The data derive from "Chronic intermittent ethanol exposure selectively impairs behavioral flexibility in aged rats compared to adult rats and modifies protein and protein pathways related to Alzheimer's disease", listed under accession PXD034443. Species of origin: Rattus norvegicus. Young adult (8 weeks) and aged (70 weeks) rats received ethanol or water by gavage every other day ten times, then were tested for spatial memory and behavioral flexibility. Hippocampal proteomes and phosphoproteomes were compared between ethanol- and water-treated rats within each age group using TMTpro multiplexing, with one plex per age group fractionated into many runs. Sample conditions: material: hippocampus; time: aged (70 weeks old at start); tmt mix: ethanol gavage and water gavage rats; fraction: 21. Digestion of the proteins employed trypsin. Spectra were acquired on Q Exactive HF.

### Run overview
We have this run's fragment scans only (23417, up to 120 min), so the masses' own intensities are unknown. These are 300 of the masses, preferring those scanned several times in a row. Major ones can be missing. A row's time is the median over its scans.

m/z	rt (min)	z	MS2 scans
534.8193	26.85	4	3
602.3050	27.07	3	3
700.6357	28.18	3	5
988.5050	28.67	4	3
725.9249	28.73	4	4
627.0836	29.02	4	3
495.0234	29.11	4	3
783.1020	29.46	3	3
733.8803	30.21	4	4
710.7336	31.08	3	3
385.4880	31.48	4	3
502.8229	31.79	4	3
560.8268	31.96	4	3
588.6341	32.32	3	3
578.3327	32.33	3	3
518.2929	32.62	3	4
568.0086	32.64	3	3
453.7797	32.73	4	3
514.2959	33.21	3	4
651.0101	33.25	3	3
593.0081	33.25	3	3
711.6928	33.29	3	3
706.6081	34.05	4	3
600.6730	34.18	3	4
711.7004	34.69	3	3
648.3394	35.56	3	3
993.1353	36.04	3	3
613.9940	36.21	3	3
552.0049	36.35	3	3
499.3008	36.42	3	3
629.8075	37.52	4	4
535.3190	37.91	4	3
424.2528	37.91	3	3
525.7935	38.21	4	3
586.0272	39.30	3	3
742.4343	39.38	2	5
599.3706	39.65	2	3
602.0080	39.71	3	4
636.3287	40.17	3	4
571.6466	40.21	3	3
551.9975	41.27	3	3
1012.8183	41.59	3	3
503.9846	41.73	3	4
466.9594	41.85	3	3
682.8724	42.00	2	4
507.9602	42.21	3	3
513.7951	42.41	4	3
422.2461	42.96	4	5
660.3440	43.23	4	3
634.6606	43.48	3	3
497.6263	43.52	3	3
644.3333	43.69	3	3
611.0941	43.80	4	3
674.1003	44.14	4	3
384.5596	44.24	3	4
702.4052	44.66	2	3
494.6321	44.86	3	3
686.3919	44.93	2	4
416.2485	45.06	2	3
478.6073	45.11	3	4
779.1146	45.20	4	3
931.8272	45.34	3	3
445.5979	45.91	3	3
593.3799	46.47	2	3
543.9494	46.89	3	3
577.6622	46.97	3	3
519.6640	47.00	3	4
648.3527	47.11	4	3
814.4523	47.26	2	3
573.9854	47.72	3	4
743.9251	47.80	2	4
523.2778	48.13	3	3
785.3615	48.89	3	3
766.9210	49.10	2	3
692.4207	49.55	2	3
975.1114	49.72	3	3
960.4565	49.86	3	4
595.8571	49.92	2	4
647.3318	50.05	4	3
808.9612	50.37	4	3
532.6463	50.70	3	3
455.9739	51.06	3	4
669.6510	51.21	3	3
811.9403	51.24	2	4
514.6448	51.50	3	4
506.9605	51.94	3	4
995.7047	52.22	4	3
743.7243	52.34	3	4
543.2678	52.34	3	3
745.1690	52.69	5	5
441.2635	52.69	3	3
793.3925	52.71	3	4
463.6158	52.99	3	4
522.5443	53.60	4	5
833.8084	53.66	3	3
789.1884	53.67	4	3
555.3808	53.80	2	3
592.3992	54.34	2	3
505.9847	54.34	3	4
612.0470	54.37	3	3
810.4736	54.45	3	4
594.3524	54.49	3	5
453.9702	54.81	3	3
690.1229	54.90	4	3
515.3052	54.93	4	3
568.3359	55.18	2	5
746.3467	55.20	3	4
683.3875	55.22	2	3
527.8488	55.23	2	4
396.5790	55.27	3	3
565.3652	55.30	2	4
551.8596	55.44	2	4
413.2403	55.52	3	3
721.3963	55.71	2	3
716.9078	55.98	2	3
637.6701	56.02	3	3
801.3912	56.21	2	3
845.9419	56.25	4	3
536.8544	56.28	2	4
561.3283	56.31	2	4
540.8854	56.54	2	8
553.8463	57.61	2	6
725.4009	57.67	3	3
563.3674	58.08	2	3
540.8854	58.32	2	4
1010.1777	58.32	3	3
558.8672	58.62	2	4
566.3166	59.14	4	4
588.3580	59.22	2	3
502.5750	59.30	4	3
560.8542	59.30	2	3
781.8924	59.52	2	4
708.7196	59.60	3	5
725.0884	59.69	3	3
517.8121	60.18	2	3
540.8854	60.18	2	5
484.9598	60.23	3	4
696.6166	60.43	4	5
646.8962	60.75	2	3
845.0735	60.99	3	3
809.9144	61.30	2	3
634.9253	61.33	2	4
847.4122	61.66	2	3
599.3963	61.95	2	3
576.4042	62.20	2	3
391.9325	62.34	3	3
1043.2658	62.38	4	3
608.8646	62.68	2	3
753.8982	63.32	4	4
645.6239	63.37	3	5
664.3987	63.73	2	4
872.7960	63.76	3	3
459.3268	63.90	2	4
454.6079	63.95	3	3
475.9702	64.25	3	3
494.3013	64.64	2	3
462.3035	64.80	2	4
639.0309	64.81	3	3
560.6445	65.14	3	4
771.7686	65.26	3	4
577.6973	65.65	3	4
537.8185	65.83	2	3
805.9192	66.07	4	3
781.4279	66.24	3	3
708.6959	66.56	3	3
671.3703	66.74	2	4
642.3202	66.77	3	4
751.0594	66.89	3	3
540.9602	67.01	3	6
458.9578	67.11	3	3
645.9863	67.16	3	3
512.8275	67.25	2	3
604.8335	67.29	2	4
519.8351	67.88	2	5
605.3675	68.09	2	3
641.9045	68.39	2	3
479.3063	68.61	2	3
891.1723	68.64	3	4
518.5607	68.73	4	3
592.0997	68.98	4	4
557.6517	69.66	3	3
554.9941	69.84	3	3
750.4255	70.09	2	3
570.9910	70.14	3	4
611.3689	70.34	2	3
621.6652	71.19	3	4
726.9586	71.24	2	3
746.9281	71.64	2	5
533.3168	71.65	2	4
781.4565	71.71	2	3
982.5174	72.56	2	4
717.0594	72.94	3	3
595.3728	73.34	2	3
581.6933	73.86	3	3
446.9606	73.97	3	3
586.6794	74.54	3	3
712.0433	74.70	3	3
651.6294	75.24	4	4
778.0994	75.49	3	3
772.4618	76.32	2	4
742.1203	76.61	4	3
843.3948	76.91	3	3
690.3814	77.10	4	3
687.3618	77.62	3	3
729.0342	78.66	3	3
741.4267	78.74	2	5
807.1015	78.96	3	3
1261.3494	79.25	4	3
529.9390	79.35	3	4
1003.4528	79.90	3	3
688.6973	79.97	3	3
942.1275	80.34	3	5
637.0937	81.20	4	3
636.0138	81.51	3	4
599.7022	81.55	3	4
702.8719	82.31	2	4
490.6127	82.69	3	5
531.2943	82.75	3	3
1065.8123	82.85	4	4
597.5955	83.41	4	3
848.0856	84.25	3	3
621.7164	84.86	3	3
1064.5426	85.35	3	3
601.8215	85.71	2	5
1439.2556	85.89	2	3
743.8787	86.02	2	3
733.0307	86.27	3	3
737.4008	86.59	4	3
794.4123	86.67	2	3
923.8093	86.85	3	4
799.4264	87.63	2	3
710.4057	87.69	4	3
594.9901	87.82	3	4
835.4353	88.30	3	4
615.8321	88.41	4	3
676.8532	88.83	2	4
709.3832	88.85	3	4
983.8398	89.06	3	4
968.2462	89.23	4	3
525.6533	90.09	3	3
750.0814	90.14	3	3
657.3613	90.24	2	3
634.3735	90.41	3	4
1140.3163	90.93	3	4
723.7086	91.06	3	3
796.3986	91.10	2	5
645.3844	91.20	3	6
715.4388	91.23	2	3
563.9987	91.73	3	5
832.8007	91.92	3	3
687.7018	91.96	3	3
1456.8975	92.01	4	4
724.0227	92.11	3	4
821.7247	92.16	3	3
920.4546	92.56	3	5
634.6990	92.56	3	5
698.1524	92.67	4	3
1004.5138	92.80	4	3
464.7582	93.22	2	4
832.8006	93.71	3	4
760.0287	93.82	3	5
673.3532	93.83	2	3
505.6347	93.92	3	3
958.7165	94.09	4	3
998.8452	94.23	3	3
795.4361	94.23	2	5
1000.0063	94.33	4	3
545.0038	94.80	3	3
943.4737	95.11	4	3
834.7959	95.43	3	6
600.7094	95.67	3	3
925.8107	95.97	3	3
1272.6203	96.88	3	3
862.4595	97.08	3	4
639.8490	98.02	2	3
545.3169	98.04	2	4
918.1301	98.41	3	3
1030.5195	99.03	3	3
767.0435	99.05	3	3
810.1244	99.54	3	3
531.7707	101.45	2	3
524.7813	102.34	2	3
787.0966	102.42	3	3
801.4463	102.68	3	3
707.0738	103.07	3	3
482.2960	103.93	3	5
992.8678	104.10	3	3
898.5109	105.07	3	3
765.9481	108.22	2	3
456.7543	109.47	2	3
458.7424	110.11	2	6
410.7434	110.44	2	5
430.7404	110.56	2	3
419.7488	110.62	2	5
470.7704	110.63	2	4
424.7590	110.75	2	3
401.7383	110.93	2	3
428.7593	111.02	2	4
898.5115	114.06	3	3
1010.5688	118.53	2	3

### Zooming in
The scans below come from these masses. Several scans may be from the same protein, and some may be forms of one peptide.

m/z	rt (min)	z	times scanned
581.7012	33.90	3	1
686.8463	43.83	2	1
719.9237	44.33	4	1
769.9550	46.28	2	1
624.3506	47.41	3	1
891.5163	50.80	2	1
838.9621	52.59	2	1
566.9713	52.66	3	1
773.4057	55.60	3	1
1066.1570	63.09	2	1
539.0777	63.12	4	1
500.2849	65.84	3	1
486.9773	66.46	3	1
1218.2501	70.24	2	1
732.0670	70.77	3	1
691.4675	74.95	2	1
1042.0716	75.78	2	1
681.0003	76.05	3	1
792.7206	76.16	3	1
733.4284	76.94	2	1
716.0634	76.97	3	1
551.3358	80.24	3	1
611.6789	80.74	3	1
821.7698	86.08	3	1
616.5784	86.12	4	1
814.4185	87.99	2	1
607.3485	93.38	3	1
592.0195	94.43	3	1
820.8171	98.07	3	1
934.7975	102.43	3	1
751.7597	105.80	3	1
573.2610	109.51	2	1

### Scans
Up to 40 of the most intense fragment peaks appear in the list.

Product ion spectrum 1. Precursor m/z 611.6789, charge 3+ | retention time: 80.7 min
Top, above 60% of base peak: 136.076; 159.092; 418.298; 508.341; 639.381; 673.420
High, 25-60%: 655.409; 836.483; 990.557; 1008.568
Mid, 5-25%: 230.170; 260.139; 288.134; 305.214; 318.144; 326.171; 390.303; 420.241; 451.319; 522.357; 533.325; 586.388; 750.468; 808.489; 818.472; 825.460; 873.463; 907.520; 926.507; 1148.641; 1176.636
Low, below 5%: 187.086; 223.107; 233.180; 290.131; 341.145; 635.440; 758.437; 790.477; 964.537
Fragment assignments:
imm Y 136.076
imm W 159.092
TW-28 internal 260.139
TW internal 288.134
cleaved tag 305.214
a1 390.303
b1 418.298
y1 451.319
y2 508.341
b3 586.388
y3 639.381
b4-18 655.409
b4 673.420
a5 808.489
b5-18 818.472
y4 825.460
b5 836.483
b6 907.520
y5 926.507
b7-18 990.557
b7 1008.568
b8-18 1176.636
Interpretation: (tmtpro)-LPASYATWMGK(tmtpro), 0.99

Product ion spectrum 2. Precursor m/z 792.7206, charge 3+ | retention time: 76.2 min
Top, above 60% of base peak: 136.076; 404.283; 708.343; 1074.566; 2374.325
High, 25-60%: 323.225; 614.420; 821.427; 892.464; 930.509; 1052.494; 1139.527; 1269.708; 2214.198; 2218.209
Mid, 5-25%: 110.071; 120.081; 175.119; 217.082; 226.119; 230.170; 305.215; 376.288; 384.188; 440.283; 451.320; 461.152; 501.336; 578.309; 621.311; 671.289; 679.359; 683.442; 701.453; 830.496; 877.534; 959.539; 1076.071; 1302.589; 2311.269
Fragment assignments:
imm F 120.081
imm Y 136.076
y1 175.119
SE internal 217.082
cleaved tag 305.215
a1 376.288
b1 404.283
SEED internal 461.152
b2 501.336
b3 614.420
y5 621.311
PISEED internal 671.289
b4-18 683.442
b4 701.453
y6 708.343
y7 821.427
b5 830.496
y8 892.464
b6 959.539
y9 1052.494
b7 1074.566
y10 1139.527
y11 1302.589
Interpretation: (tmtpro)-VPISEEDYSC(cam)ALSNNFAR, 0.99

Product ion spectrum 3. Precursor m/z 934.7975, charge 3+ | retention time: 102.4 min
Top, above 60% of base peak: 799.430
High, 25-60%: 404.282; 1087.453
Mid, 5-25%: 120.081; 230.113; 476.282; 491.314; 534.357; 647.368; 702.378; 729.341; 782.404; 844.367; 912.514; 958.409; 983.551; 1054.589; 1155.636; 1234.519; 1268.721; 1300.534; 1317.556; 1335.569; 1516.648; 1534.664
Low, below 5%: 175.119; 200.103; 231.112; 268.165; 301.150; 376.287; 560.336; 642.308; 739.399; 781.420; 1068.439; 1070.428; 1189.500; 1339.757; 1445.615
Fragment assignments:
imm F 120.081
y1 175.119
QA internal 200.103
TQ internal 230.113
TQA internal 301.150
a1 376.287
b1 404.282
y4 476.282
b2 491.314
b3 642.308
y6 702.378
b4 729.341
y7-18 781.420
y7-17 782.404
y7 799.430
b5 844.367
y8 912.514
b6 958.409
y9 983.551
y10 1054.589
b7-17 1070.428
b7 1087.453
y11 1155.636
b8 1234.519
y12 1268.721
b9-18 1317.556
b9 1335.569
y13 1339.757
b10-18 1445.615
b11-18 1516.648
b11 1534.664
Interpretation: (tmtpro)-VSC(triox)SDNEFTQALTAAIPPESLTR, 0.90

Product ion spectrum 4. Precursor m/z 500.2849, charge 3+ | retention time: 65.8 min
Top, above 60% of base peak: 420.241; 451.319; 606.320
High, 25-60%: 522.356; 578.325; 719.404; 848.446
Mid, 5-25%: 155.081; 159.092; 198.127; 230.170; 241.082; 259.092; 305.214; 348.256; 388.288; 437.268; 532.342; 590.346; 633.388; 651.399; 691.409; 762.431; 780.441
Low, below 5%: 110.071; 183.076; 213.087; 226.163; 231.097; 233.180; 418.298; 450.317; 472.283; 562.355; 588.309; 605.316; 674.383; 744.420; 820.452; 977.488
Fragment assignments:
imm W 159.092
y1(2+) 226.163
EE-28 internal 231.097
EE-18 internal 241.082
EE internal 259.092
cleaved tag 305.214
b1 420.241
y1 451.319
y2 522.356
a2 578.325
b2-18 588.309
b2 606.320
y3-18 633.388
y3 651.399
a3 691.409
b3 719.404
y4-18 762.431
y4 780.441
a4 820.452
b4 848.446
b5 977.488
Interpretation: (tmtpro)-DWLEEAK(tmtpro), 0.99

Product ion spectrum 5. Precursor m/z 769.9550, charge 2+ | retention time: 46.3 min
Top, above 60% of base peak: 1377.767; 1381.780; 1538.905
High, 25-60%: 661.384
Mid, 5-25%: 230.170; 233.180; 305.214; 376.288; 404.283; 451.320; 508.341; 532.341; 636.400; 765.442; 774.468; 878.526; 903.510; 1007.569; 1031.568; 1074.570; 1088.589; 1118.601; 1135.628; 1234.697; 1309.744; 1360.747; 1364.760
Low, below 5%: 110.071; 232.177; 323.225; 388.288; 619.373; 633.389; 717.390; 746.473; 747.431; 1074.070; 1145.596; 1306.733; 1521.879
Fragment assignments:
cleaved tag 305.214
a1 376.288
b1 404.283
y1 451.320
y2 508.341
b2 532.341
y3-17 619.373
a3 633.389
y3 636.400
b3 661.384
a4 746.473
y4-18 747.431
y4 765.442
b4 774.468
y5 878.526
b5 903.510
y6 1007.569
b6 1031.568
b7 1088.589
y7-17 1118.601
y7 1135.628
p 1538.905
Interpretation: (tmtpro)-VQEIEQGK(tmtpro), 0.99

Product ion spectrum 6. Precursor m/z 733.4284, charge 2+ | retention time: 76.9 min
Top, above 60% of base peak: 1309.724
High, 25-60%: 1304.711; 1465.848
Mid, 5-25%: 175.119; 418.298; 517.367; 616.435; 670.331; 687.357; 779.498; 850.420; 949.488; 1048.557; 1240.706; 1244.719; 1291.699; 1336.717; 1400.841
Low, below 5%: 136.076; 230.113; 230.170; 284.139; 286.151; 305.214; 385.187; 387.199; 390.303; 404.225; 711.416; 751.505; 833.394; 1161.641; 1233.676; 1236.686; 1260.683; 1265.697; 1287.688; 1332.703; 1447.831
Fragment assignments:
imm Y 136.076
y1 175.119
y2-17 286.151
cleaved tag 305.214
PWT internal 385.187
y3-17 387.199
a1 390.303
y3 404.225
b1 418.298
b2 517.367
b3 616.435
y5-17 670.331
y5 687.357
a4 751.505
b4 779.498
y6-17 833.394
y6 850.420
y7 949.488
y8 1048.557
p 1465.848
Interpretation: (tmtpro)-LVVYPWTQR, 0.99

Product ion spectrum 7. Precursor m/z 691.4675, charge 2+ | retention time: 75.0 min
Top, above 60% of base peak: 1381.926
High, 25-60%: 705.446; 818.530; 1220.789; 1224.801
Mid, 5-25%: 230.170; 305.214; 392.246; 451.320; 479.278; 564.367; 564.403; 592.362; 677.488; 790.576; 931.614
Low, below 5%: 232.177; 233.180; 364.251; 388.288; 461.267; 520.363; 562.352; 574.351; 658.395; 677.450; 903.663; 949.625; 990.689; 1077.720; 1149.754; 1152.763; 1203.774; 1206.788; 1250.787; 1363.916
Fragment assignments:
cleaved tag 305.214
a1 364.251
b1 392.246
y1 451.320
b2-18 461.267
b2 479.278
a3 564.367
y2 564.403
b3-18 574.351
b3 592.362
a4 677.450
y3 677.488
b4 705.446
y4 790.576
b5 818.530
y5 903.663
b6 931.614
y6 990.689
p 1381.926
Interpretation: (tmtpro)-SSLIILK(tmtpro), 0.99

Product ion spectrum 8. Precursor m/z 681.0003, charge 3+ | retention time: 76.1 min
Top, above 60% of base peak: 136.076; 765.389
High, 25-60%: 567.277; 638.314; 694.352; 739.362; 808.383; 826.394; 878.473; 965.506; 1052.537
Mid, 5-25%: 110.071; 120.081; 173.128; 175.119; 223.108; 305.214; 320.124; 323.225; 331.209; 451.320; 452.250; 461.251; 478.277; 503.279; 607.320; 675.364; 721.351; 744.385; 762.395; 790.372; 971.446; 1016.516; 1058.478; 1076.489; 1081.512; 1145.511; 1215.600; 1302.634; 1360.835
Fragment assignments:
imm F 120.081
imm Y 136.076
y1 175.119
cleaved tag 305.214
y3 331.209
b1 452.250
y4-17 461.251
y4 478.277
b2-64 503.279
b2 567.277
y5 607.320
b3 638.314
b4-64 675.364
y6 694.352
b4-18 721.351
b4 739.362
b5-64 762.395
y7 765.389
b5-18 808.383
b5 826.394
y8 878.473
y9 965.506
b6-18 971.446
y10 1052.537
b7-18 1058.478
b7 1076.489
b8-18 1145.511
y11 1215.600
y12 1302.634
Interpretation: (tmtpro)-M(ox)DATSYSSIASEFGVR, 0.99

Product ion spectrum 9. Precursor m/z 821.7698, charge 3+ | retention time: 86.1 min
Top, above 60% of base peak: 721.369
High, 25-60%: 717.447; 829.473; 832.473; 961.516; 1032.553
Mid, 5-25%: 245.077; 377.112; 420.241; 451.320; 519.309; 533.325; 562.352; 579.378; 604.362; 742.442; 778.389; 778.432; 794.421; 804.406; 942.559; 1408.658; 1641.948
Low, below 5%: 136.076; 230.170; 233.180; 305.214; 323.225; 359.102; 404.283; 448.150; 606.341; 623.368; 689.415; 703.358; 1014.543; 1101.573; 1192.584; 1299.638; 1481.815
Fragment assignments:
imm Y 136.076
DE internal 245.077
cleaved tag 305.214
C(cam)TD-18 internal 359.102
C(cam)TD internal 377.112
b1 404.283
AC(cam)TD internal 448.150
y1 451.320
b2 533.325
y2-17 562.352
y2 579.378
b3 604.362
b4 717.447
y3 742.442
y4 829.473
b5 832.473
y5 942.559
b6 961.516
b7-18 1014.543
b7 1032.553
b8 1192.584
b10 1408.658
Interpretation: (tmtpro)-VEALDEAC(cam)TDLLSYQK(tmtpro), 0.99

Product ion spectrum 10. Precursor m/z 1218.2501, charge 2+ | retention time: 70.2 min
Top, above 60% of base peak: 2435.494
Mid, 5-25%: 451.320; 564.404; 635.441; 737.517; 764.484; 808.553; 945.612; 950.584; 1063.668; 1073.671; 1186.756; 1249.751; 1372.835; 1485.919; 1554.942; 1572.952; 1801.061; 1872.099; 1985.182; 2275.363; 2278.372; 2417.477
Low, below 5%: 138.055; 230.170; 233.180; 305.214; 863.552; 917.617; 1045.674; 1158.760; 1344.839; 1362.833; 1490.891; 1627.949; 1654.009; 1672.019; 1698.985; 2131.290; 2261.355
Fragment assignments:
cleaved tag 305.214
y1 451.320
y2 564.404
y3 635.441
b1 737.517
y4 764.484
b2 808.553
y5 863.552
a3 917.617
b3 945.612
y6 950.584
a4 1045.674
y7 1063.668
b4 1073.671
a5 1158.760
b5 1186.756
y8 1249.751
a6 1344.839
y9 1362.833
b6 1372.835
b7 1485.919
y10 1490.891
b8-18 1554.942
b8 1572.952
y11 1627.949
b9-18 1654.009
b9 1672.019
y12 1698.985
b10 1801.061
b11 1872.099
b12 1985.182
p 2435.494
Interpretation: (tmtpro)-K(tmtpro)AHQLWLSVEALK(tmtpro), 0.99

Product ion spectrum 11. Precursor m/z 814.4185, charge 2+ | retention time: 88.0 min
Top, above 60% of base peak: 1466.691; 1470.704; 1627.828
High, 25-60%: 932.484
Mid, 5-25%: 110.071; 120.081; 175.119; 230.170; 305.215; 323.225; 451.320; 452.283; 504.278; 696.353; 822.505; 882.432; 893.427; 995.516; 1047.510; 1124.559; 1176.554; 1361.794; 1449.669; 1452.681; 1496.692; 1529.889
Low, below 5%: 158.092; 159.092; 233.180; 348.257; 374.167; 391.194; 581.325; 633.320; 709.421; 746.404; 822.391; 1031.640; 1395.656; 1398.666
Fragment assignments:
imm F 120.081
y1-17 158.092
imm W 159.092
y1 175.119
cleaved tag 305.215
y3-17 374.167
y3 391.194
b1 452.283
y4 504.278
b2 581.325
y5 633.320
b3 696.353
y6 746.404
b4 882.432
y7 932.484
b5 995.516
y8 1047.510
b6 1124.559
y9 1176.554
p 1627.828
Interpretation: (tmtpro)-FEDWLEISER, 0.99

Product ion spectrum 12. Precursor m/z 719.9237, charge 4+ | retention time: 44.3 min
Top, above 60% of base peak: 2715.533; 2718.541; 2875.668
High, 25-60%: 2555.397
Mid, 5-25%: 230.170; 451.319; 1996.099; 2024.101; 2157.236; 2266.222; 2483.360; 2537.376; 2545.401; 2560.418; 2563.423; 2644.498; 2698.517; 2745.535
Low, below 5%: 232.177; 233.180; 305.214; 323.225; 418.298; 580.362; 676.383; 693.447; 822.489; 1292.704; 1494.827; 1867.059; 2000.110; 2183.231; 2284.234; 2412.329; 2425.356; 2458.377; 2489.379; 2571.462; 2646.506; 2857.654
Fragment assignments:
cleaved tag 305.214
b1 418.298
y1 451.319
y2 580.362
b3 676.383
y3 693.447
y4 822.489
b7 1494.827
Interpretation: (tmtpro)-IEEQK(tmtpro)EEQK(tmtpro)ELEK(tmtpro), 0.90

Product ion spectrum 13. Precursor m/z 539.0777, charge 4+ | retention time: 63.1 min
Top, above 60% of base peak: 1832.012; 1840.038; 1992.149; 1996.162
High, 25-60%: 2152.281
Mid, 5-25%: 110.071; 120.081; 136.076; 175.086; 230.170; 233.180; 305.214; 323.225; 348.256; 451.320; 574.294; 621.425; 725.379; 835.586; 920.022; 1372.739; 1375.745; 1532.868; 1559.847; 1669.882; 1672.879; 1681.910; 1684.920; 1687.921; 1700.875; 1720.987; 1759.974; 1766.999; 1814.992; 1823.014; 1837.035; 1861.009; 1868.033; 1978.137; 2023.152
Fragment assignments: none
Interpretation: unassigned

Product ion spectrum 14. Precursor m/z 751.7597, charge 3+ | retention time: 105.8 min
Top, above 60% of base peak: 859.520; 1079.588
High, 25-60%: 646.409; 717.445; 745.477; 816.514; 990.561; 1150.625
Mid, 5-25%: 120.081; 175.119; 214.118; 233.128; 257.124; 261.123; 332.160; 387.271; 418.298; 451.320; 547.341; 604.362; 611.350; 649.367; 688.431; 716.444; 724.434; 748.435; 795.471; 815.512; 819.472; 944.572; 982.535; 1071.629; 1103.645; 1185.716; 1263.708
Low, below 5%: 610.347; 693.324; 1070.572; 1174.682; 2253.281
Fragment assignments:
imm F 120.081
y1 175.119
VN internal 214.118
PY-28 internal 233.128
PY internal 261.123
APY internal 332.160
y3 387.271
b1 418.298
b2 547.341
b3 646.409
y5 649.367
PYAVFD internal 693.324
b4 745.477
y6 748.435
y7 819.472
b5 859.520
y8 982.535
b6 990.561
y9 1079.588
b7 1103.645
y10 1150.625
b8 1174.682
y11 1263.708
Interpretation: (tmtpro)-IEVVNMLAPYAVFDIVR, 0.99

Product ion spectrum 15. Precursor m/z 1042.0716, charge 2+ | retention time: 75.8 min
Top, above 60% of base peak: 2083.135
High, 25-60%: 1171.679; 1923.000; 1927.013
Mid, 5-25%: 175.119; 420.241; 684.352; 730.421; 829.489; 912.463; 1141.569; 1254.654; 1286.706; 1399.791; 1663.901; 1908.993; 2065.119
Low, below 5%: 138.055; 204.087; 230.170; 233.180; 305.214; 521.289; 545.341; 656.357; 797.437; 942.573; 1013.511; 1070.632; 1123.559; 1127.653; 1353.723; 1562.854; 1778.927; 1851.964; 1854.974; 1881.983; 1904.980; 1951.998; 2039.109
Fragment assignments:
y1 175.119
cleaved tag 305.214
b1 420.241
b2 521.289
y5 545.341
a3 656.357
b3 684.352
y7 730.421
b4 797.437
y8 829.489
b5 912.463
y9 942.573
b6 1013.511
y10 1070.632
b7-18 1123.559
b7 1141.569
y11 1171.679
b8 1254.654
y12 1286.706
b9 1353.723
y13 1399.791
y14 1562.854
y15 1663.901
b14-17 1778.927
p 2083.135
Interpretation: (tmtpro)-DTYLDTQIVGQTGVIR, 0.99

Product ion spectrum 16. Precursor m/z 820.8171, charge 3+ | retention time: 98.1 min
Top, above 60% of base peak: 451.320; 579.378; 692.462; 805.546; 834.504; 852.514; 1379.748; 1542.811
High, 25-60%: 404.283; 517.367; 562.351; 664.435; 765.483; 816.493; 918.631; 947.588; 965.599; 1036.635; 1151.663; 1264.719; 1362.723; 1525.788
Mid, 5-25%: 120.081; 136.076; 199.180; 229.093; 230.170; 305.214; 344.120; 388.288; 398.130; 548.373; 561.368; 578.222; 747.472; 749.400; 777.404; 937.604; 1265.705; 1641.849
Fragment assignments:
imm F 120.081
imm Y 136.076
NN internal 229.093
cleaved tag 305.214
DNN internal 344.120
b1 404.283
y1 451.320
b2 517.367
y2-18 561.368
y2-17 562.351
y2 579.378
b3 664.435
y3 692.462
b4-18 747.472
b4 765.483
y4 805.546
b5-18 834.504
b5 852.514
y5 918.631
a6 937.604
b6-18 947.588
b6 965.599
b7 1036.635
b8 1151.663
b9 1265.705
b10-17 1362.723
b10 1379.748
b11-17 1525.788
b11 1542.811
Interpretation: (tmtpro)-VLFTSLADNNYIILQK(tmtpro), 0.99

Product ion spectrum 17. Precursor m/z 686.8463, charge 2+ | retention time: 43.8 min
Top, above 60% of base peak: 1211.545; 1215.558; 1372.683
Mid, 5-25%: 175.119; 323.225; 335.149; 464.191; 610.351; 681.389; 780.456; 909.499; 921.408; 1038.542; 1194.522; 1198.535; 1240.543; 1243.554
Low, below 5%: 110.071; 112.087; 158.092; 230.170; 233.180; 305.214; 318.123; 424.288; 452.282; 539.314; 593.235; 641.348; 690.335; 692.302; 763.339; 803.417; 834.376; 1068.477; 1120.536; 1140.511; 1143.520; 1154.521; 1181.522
Fragment assignments:
imm R-17 112.087
y1-17 158.092
y1 175.119
cleaved tag 305.214
y2-17 318.123
y2 335.149
a1 424.288
b1 452.282
y3 464.191
b2 539.314
y4 593.235
b3 610.351
b4 681.389
y5 692.302
y6 763.339
b5 780.456
y7 834.376
b6 909.499
y8 921.408
b7 1038.542
p 1372.683
Interpretation: (tmtpro)-FSAAVEEC(cam)R, 0.99

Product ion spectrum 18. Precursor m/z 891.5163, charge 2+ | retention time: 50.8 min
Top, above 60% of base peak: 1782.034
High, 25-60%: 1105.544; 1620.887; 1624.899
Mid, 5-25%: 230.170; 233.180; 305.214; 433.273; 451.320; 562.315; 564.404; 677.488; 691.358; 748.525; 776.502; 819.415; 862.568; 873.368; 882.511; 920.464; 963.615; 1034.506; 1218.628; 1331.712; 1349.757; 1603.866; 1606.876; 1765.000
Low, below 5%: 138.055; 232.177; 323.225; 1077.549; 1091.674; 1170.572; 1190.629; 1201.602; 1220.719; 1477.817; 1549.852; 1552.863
Fragment assignments:
cleaved tag 305.214
b1 433.273
y1 451.320
b2 562.315
y2 564.404
y3 677.488
b3 691.358
y4 748.525
b4 819.415
y5 862.568
p-18(2+) 882.511
b5 920.464
y6 963.615
b6 1034.506
a7 1077.549
y7 1091.674
b7 1105.544
a8 1190.629
b8-17 1201.602
b8 1218.628
y8 1220.719
b9 1331.712
y9 1349.757
p 1782.034
Interpretation: (tmtpro)-QEEQTNALLK(tmtpro), 0.99

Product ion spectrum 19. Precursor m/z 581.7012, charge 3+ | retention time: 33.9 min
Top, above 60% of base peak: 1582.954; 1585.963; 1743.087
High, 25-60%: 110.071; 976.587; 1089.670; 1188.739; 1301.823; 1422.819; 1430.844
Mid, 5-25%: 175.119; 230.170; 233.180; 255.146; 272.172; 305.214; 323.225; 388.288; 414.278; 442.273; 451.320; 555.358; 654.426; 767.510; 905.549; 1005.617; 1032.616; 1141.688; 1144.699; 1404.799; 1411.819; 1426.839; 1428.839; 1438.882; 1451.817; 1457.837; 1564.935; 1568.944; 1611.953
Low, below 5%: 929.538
Fragment assignments:
imm H 110.071
y1 175.119
y2-17 255.146
y2 272.172
cleaved tag 305.214
a1 414.278
b1 442.273
b2 555.358
b3 654.426
b4 767.510
y6 905.549
y7 976.587
y8 1089.670
y9 1188.739
y10 1301.823
p 1743.087
Interpretation: (tmtpro)-HLVLAGGSK(tmtpro)PR, 0.99

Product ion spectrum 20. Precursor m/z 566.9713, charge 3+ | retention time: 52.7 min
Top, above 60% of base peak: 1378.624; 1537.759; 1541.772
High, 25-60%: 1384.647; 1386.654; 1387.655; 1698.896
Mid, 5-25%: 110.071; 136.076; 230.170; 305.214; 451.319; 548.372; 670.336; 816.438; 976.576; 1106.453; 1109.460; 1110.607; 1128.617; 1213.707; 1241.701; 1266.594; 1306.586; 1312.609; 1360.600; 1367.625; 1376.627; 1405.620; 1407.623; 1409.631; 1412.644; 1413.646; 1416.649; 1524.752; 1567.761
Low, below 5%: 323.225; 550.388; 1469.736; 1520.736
Fragment assignments: none
Interpretation: no reliable match

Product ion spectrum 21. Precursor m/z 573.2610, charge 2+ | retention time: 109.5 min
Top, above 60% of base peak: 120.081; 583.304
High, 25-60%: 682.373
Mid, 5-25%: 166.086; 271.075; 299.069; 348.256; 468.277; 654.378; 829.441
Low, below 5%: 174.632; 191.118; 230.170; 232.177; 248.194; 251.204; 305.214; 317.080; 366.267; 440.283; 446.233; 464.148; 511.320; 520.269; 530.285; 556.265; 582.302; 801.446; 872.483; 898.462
Fragment assignments: none
Interpretation: unknown

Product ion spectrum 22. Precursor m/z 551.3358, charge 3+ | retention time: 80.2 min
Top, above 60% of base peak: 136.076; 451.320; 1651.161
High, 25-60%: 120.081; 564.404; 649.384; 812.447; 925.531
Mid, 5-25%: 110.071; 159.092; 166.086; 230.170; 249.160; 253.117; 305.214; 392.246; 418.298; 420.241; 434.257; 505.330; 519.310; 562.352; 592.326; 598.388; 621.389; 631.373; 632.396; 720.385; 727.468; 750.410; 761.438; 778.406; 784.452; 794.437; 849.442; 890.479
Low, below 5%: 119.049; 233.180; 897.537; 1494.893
Fragment assignments:
imm Y 136.076
cleaved tag 305.214
b1 392.246
y1 451.320
b2 505.330
b3 562.352
y2 564.404
a4 621.389
b4-18 631.373
b4 649.384
y3 727.468
a5 784.452
b5-18 794.437
b5 812.447
a6 897.537
b6 925.531
Interpretation: (tmtpro)-SLGSYLYLK(tmtpro), 0.99

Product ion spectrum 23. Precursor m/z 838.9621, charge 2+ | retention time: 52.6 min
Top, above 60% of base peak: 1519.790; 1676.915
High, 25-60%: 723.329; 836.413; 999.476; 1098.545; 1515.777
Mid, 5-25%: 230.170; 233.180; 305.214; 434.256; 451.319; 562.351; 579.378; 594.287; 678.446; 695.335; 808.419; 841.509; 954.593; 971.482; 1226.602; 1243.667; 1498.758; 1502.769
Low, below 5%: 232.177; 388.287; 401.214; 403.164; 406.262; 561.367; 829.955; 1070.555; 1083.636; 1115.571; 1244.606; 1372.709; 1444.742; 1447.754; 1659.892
Fragment assignments:
cleaved tag 305.214
C(cam)EL internal 403.164
a1 406.262
b1 434.256
y1 451.319
y2-18 561.367
y2-17 562.351
y2 579.378
b2 594.287
y3 678.446
a3 695.335
b3 723.329
a4 808.419
p-18(2+) 829.955
b4 836.413
y4 841.509
y5 954.593
a5 971.482
b5 999.476
a6 1070.555
y6 1083.636
b6 1098.545
b7 1226.602
y7 1243.667
p 1676.915
Interpretation: (tmtpro)-EC(cam)ELYVQK(tmtpro), 0.99

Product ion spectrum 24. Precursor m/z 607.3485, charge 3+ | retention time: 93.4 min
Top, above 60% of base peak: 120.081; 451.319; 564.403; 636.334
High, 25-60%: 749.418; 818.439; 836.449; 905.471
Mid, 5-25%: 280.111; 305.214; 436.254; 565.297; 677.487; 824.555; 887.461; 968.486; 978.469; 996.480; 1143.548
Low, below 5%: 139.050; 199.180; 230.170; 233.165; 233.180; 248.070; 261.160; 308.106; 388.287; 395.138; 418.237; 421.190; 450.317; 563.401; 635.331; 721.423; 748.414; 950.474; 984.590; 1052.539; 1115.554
Fragment assignments:
imm F 120.081
FL-28 internal 233.165
SC(cam) internal 248.070
FL internal 261.160
C(cam)F-28 internal 280.111
cleaved tag 305.214
C(cam)F internal 308.106
SC(cam)F internal 395.138
C(cam)FL internal 421.190
b1 436.254
y1 451.319
y2 564.403
b2 565.297
b3 636.334
y3 677.487
a4 721.423
b4 749.418
b5-18 818.439
y4 824.555
b5 836.449
a6 968.486
b6-18 978.469
y5 984.590
b6 996.480
a7 1115.554
b7 1143.548
Interpretation: (tmtpro)-MEALSC(cam)FLIK(tmtpro), 0.99

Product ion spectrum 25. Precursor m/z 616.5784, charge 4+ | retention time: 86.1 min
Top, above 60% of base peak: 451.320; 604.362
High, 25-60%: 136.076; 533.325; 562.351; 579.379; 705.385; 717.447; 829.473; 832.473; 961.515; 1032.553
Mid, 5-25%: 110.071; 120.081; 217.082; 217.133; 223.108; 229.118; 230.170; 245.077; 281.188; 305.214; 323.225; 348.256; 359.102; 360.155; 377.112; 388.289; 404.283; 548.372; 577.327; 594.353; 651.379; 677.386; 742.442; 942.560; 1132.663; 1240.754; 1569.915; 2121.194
The same neutral mass as scan 9, in a different charge state and at about the same time. The peaks in common include scan 9's b5, b6, b7, y1, y2, y3, y4 and y5.
Fragment assignments:
imm Y 136.076
TD internal 217.082
LD internal 229.118
DE internal 245.077
cleaved tag 305.214
C(cam)TD-18 internal 359.102
C(cam)TD internal 377.112
b1 404.283
y1 451.320
b2 533.325
y2-17 562.351
y7-17(2+) 577.327
y2 579.379
b3 604.362
b4 717.447
y3 742.442
y4 829.473
b5 832.473
y5 942.560
b6 961.515
b7 1032.553
Interpretation: (tmtpro)-VEALDEAC(cam)TDLLSYQK(tmtpro), 0.99

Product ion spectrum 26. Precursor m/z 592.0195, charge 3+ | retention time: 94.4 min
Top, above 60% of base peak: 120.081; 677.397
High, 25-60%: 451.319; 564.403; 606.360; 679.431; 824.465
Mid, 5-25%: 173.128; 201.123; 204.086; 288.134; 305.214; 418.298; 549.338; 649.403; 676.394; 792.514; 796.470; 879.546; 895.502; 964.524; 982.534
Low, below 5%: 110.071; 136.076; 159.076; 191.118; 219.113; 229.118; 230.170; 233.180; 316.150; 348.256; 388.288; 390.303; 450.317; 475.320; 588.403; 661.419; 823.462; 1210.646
Fragment assignments:
imm F 120.081
AS internal 159.076
SL-28 internal 173.128
AF-28 internal 191.118
SL internal 201.123
AF internal 219.113
LD internal 229.118
cleaved tag 305.214
SLD internal 316.150
a1 390.303
b1 418.298
y1 451.319
b2 549.338
y2 564.403
b3 606.360
a4 649.403
y3-18 661.419
b4 677.397
y3 679.431
y4 792.514
a5 796.470
b5 824.465
y5 879.546
b6 895.502
b7-18 964.524
b7 982.534
b9 1210.646
Interpretation: (tmtpro)-LMGAFASLDLK(tmtpro), 0.99

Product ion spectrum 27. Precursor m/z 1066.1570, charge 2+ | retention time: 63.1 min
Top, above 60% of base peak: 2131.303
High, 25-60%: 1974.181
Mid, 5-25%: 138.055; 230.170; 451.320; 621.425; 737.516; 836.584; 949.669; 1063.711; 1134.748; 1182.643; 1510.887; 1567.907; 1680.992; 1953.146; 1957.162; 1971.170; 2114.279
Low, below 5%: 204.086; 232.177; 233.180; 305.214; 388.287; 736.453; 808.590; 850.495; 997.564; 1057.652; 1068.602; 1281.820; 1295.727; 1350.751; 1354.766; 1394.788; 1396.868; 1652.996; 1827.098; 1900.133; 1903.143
Fragment assignments:
cleaved tag 305.214
y1 451.320
y3 621.425
y4 736.453
b1 737.516
a2 808.590
b2 836.584
y5 850.495
b3 949.669
y6 997.564
p-17(2+) 1057.652
b4 1063.711
y7 1068.602
b5 1134.748
y8 1182.643
b6 1281.820
y9 1295.727
y10 1394.788
b8 1510.887
b9 1567.907
a10 1652.996
b10 1680.992
p 2131.303
Interpretation: (tmtpro)-K(tmtpro)VINAFNDGLK(tmtpro), 0.99

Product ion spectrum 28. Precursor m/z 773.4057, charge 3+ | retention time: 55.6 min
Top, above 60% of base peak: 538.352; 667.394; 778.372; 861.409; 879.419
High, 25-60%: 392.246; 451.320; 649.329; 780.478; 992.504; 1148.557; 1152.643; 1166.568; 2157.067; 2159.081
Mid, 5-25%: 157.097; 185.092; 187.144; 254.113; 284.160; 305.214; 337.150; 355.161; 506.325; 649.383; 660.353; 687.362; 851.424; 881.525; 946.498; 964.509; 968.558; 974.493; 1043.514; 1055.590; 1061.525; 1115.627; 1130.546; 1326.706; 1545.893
Fragment assignments:
SP-28 internal 157.097
SP internal 185.092
cleaved tag 305.214
b1 392.246
y1 451.320
y2 538.352
b3 649.329
y3-18 649.383
y3 667.394
b4 778.372
y4 780.478
a5 851.424
b5-18 861.409
b5 879.419
y5 881.525
a6 964.509
y6 968.558
b6-18 974.493
b6 992.504
y7 1055.590
b7-18 1061.525
b8-18 1148.557
y8 1152.643
b8 1166.568
y10 1326.706
Interpretation: (tmtpro)-SPC(cam)ETISSPSSTLESK(tmtpro), 0.99

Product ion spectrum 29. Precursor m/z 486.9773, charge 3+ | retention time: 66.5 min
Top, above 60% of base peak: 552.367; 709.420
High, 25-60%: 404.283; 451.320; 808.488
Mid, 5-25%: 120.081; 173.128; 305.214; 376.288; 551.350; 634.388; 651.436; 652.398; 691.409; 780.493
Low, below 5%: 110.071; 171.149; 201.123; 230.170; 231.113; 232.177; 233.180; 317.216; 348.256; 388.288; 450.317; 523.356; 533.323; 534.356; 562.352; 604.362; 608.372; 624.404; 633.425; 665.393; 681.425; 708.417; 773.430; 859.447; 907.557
Fragment assignments:
imm F 120.081
VT-28 internal 173.128
VT internal 201.123
cleaved tag 305.214
y3-18(2+) 317.216
a1 376.288
b1 404.283
y1 451.320
a2 523.356
y2-18 534.356
b2 551.350
y2 552.367
a3 624.404
y3-18 633.425
b3-18 634.388
y3 651.436
b3 652.398
a4 681.425
b4-18 691.409
b4 709.420
a5 780.493
b5 808.488
b6 907.557
Interpretation: (tmtpro)-VFTGVVTK(tmtpro), 0.99

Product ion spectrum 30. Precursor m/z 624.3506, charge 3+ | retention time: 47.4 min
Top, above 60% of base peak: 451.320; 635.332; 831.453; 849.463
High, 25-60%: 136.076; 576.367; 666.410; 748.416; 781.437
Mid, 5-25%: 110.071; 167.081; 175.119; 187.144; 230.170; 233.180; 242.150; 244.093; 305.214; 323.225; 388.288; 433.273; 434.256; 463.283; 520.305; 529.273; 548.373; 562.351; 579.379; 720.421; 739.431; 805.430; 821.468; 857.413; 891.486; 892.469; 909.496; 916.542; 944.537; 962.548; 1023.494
Fragment assignments:
LQ internal 242.150
QD internal 244.093
cleaved tag 305.214
b1 433.273
y1 451.320
b2 520.305
y2-17 562.351
y2 579.379
b3 635.332
y3 666.410
a4 720.421
b4 748.416
y4 781.437
a5 821.468
b5-18 831.453
b5 849.463
y5-18 891.486
y5-17 892.469
y5 909.496
b6-18 944.537
b6 962.548
Interpretation: (tmtpro)-QSDLTLQDSQK(tmtpro), 0.99

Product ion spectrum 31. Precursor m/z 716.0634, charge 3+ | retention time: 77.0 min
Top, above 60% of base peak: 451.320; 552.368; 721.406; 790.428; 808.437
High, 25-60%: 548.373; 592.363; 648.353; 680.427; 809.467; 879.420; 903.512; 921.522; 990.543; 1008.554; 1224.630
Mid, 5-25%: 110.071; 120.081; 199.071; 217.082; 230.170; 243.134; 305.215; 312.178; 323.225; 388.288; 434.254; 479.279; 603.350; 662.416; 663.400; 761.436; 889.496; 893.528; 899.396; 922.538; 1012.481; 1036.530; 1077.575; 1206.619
Fragment assignments:
ES-18 internal 199.071
ES internal 217.082
LE internal 243.134
cleaved tag 305.215
y1 451.320
b2 479.279
y2 552.368
b3 592.363
y3-18 662.416
y3-17 663.400
y3 680.427
b4 721.406
b5-18 790.428
b5 808.437
y4 809.467
a6 893.528
b6-18 903.512
b6 921.522
b7-18 990.543
b7 1008.554
b8-18 1077.575
b9-18 1206.619
b9 1224.630
Interpretation: (tmtpro)-SSLESLSSELEQTK(tmtpro), 0.99

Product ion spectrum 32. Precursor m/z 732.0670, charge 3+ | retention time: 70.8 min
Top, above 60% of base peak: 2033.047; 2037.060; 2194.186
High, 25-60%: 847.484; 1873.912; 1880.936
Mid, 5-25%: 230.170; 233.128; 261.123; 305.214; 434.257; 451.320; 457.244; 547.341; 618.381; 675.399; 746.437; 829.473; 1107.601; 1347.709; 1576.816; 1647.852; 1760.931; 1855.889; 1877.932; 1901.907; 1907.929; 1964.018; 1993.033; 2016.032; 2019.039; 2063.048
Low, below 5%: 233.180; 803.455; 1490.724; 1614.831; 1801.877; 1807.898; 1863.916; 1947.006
Fragment assignments:
cleaved tag 305.214
b1 434.257
y1 451.320
b2 547.341
b3 618.381
b4 675.399
b5 746.437
b6-18 829.473
b6 847.484
b8 1107.601
y9 1347.709
y12 1576.816
b13 1614.831
y13 1647.852
y14 1760.931
p 2194.186
Interpretation: (tmtpro)-EIAGATPYITAAEEK(tmtpro) + a sodium ion in place of a proton (+21.982 Da) (site open), 0.90

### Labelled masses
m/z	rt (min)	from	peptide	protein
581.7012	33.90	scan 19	(tmtpro)-HLVLAGGSK(tmtpro)PR	Supt5h
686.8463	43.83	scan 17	(tmtpro)-FSAAVEEC(cam)R	Syne1
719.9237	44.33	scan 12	(tmtpro)-IEEQK(tmtpro)EEQK(tmtpro)ELEK(tmtpro)	Ccar1
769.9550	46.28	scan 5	(tmtpro)-VQEIEQGK(tmtpro)	Syne1
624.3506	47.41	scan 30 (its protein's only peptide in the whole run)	(tmtpro)-QSDLTLQDSQK(tmtpro)	Plekhg1 (rests on one peptide)
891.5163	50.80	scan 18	(tmtpro)-QEEQTNALLK(tmtpro)	Syne1
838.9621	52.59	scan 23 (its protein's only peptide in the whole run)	(tmtpro)-EC(cam)ELYVQK(tmtpro)	Prkar1a (rests on one peptide)
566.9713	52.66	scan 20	unlabelled	-
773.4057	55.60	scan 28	(tmtpro)-SPC(cam)ETISSPSSTLESK(tmtpro)	Tanc1
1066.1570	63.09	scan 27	(tmtpro)-K(tmtpro)VINAFNDGLK(tmtpro)	Hbb (or a close relative)
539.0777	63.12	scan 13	unlabelled	-
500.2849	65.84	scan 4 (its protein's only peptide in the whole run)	(tmtpro)-DWLEEAK(tmtpro)	Rab39a (rests on one peptide)
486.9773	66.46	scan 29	(tmtpro)-VFTGVVTK(tmtpro)	Ccar1
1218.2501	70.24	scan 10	(tmtpro)-K(tmtpro)AHQLWLSVEALK(tmtpro)	Immt
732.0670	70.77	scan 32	(tmtpro)-EIAGATPYITAAEEK(tmtpro) with a sodium ion in place of a proton (+21.982 Da); the site is not settled	Immt
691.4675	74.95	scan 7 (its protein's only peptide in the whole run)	(tmtpro)-SSLIILK(tmtpro)	Psma5 (rests on one peptide)
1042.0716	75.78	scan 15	(tmtpro)-DTYLDTQIVGQTGVIR	Supt5h
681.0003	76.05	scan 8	(tmtpro)-M(ox)DATSYSSIASEFGVR	Tmx3
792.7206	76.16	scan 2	(tmtpro)-VPISEEDYSC(cam)ALSNNFAR	Syne1
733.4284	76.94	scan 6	(tmtpro)-LVVYPWTQR	Hbb (or a close relative)
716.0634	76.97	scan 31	(tmtpro)-SSLESLSSELEQTK(tmtpro)	Syne1
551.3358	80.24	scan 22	(tmtpro)-SLGSYLYLK(tmtpro)	Tanc1
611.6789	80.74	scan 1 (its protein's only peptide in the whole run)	(tmtpro)-LPASYATWMGK(tmtpro)	Pepd (rests on one peptide)
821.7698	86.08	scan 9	(tmtpro)-VEALDEAC(cam)TDLLSYQK(tmtpro)	Phka1
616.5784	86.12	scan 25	(tmtpro)-VEALDEAC(cam)TDLLSYQK(tmtpro)	Phka1
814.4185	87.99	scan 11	(tmtpro)-FEDWLEISER	Syne1
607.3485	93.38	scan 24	(tmtpro)-MEALSC(cam)FLIK(tmtpro)	Tanc1
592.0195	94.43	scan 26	(tmtpro)-LMGAFASLDLK(tmtpro)	Lrfn2
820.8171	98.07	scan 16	(tmtpro)-VLFTSLADNNYIILQK(tmtpro)	Syne1
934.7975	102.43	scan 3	(tmtpro)-VSC(triox)SDNEFTQALTAAIPPESLTR	Immt
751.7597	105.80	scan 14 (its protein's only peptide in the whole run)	(tmtpro)-IEVVNMLAPYAVFDIVR	Erlin1 (rests on one peptide)
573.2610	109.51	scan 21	unlabelled	-

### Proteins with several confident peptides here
- Scans 2, 5, 11, 16, 17, 18 and 31: 7 peptides of Spectrin repeat containing nuclear envelope protein 1 (Syne1, A0ABK0LEP2). These scans cover residues 1021-1029, 1358-1371, 5405-5412, 6498-6513, 7261-7270, 8014-8023 and 8788-8805 of its 8820 residues.
- Scans 3, 10 and 32: 3 peptides of MICOS complex subunit Mic60 (Immt, Q3KR86). These scans cover residues 268-282, 517-529 and 553-575 of its 609 residues.
- Scans 6 and 27: 2 peptides of Hemoglobin subunit beta-1 (Hbb, P02091). These scans cover residues 33-41 and 67-77 of its 147 residues. Each could also come from a close relative.
- Scans 12 and 29: 2 peptides of Cell division cycle and apoptosis regulator protein 1 (Ccar1, D4A2P1). These scans cover residues 146-153 and 669-681 of its 1157 residues.
- Scans 15 and 19: 2 peptides of Transcription elongation factor SPT5 (Supt5h, A0A8I5ZR84). These scans cover residues 641-651 and 1065-1080 of its 1163 residues.
- Scans 22, 24 and 28: 3 peptides of Protein TANC2 (Tanc1, A6JF67). These scans cover residues 204-219, 697-705 and 792-801 of its 1856 residues.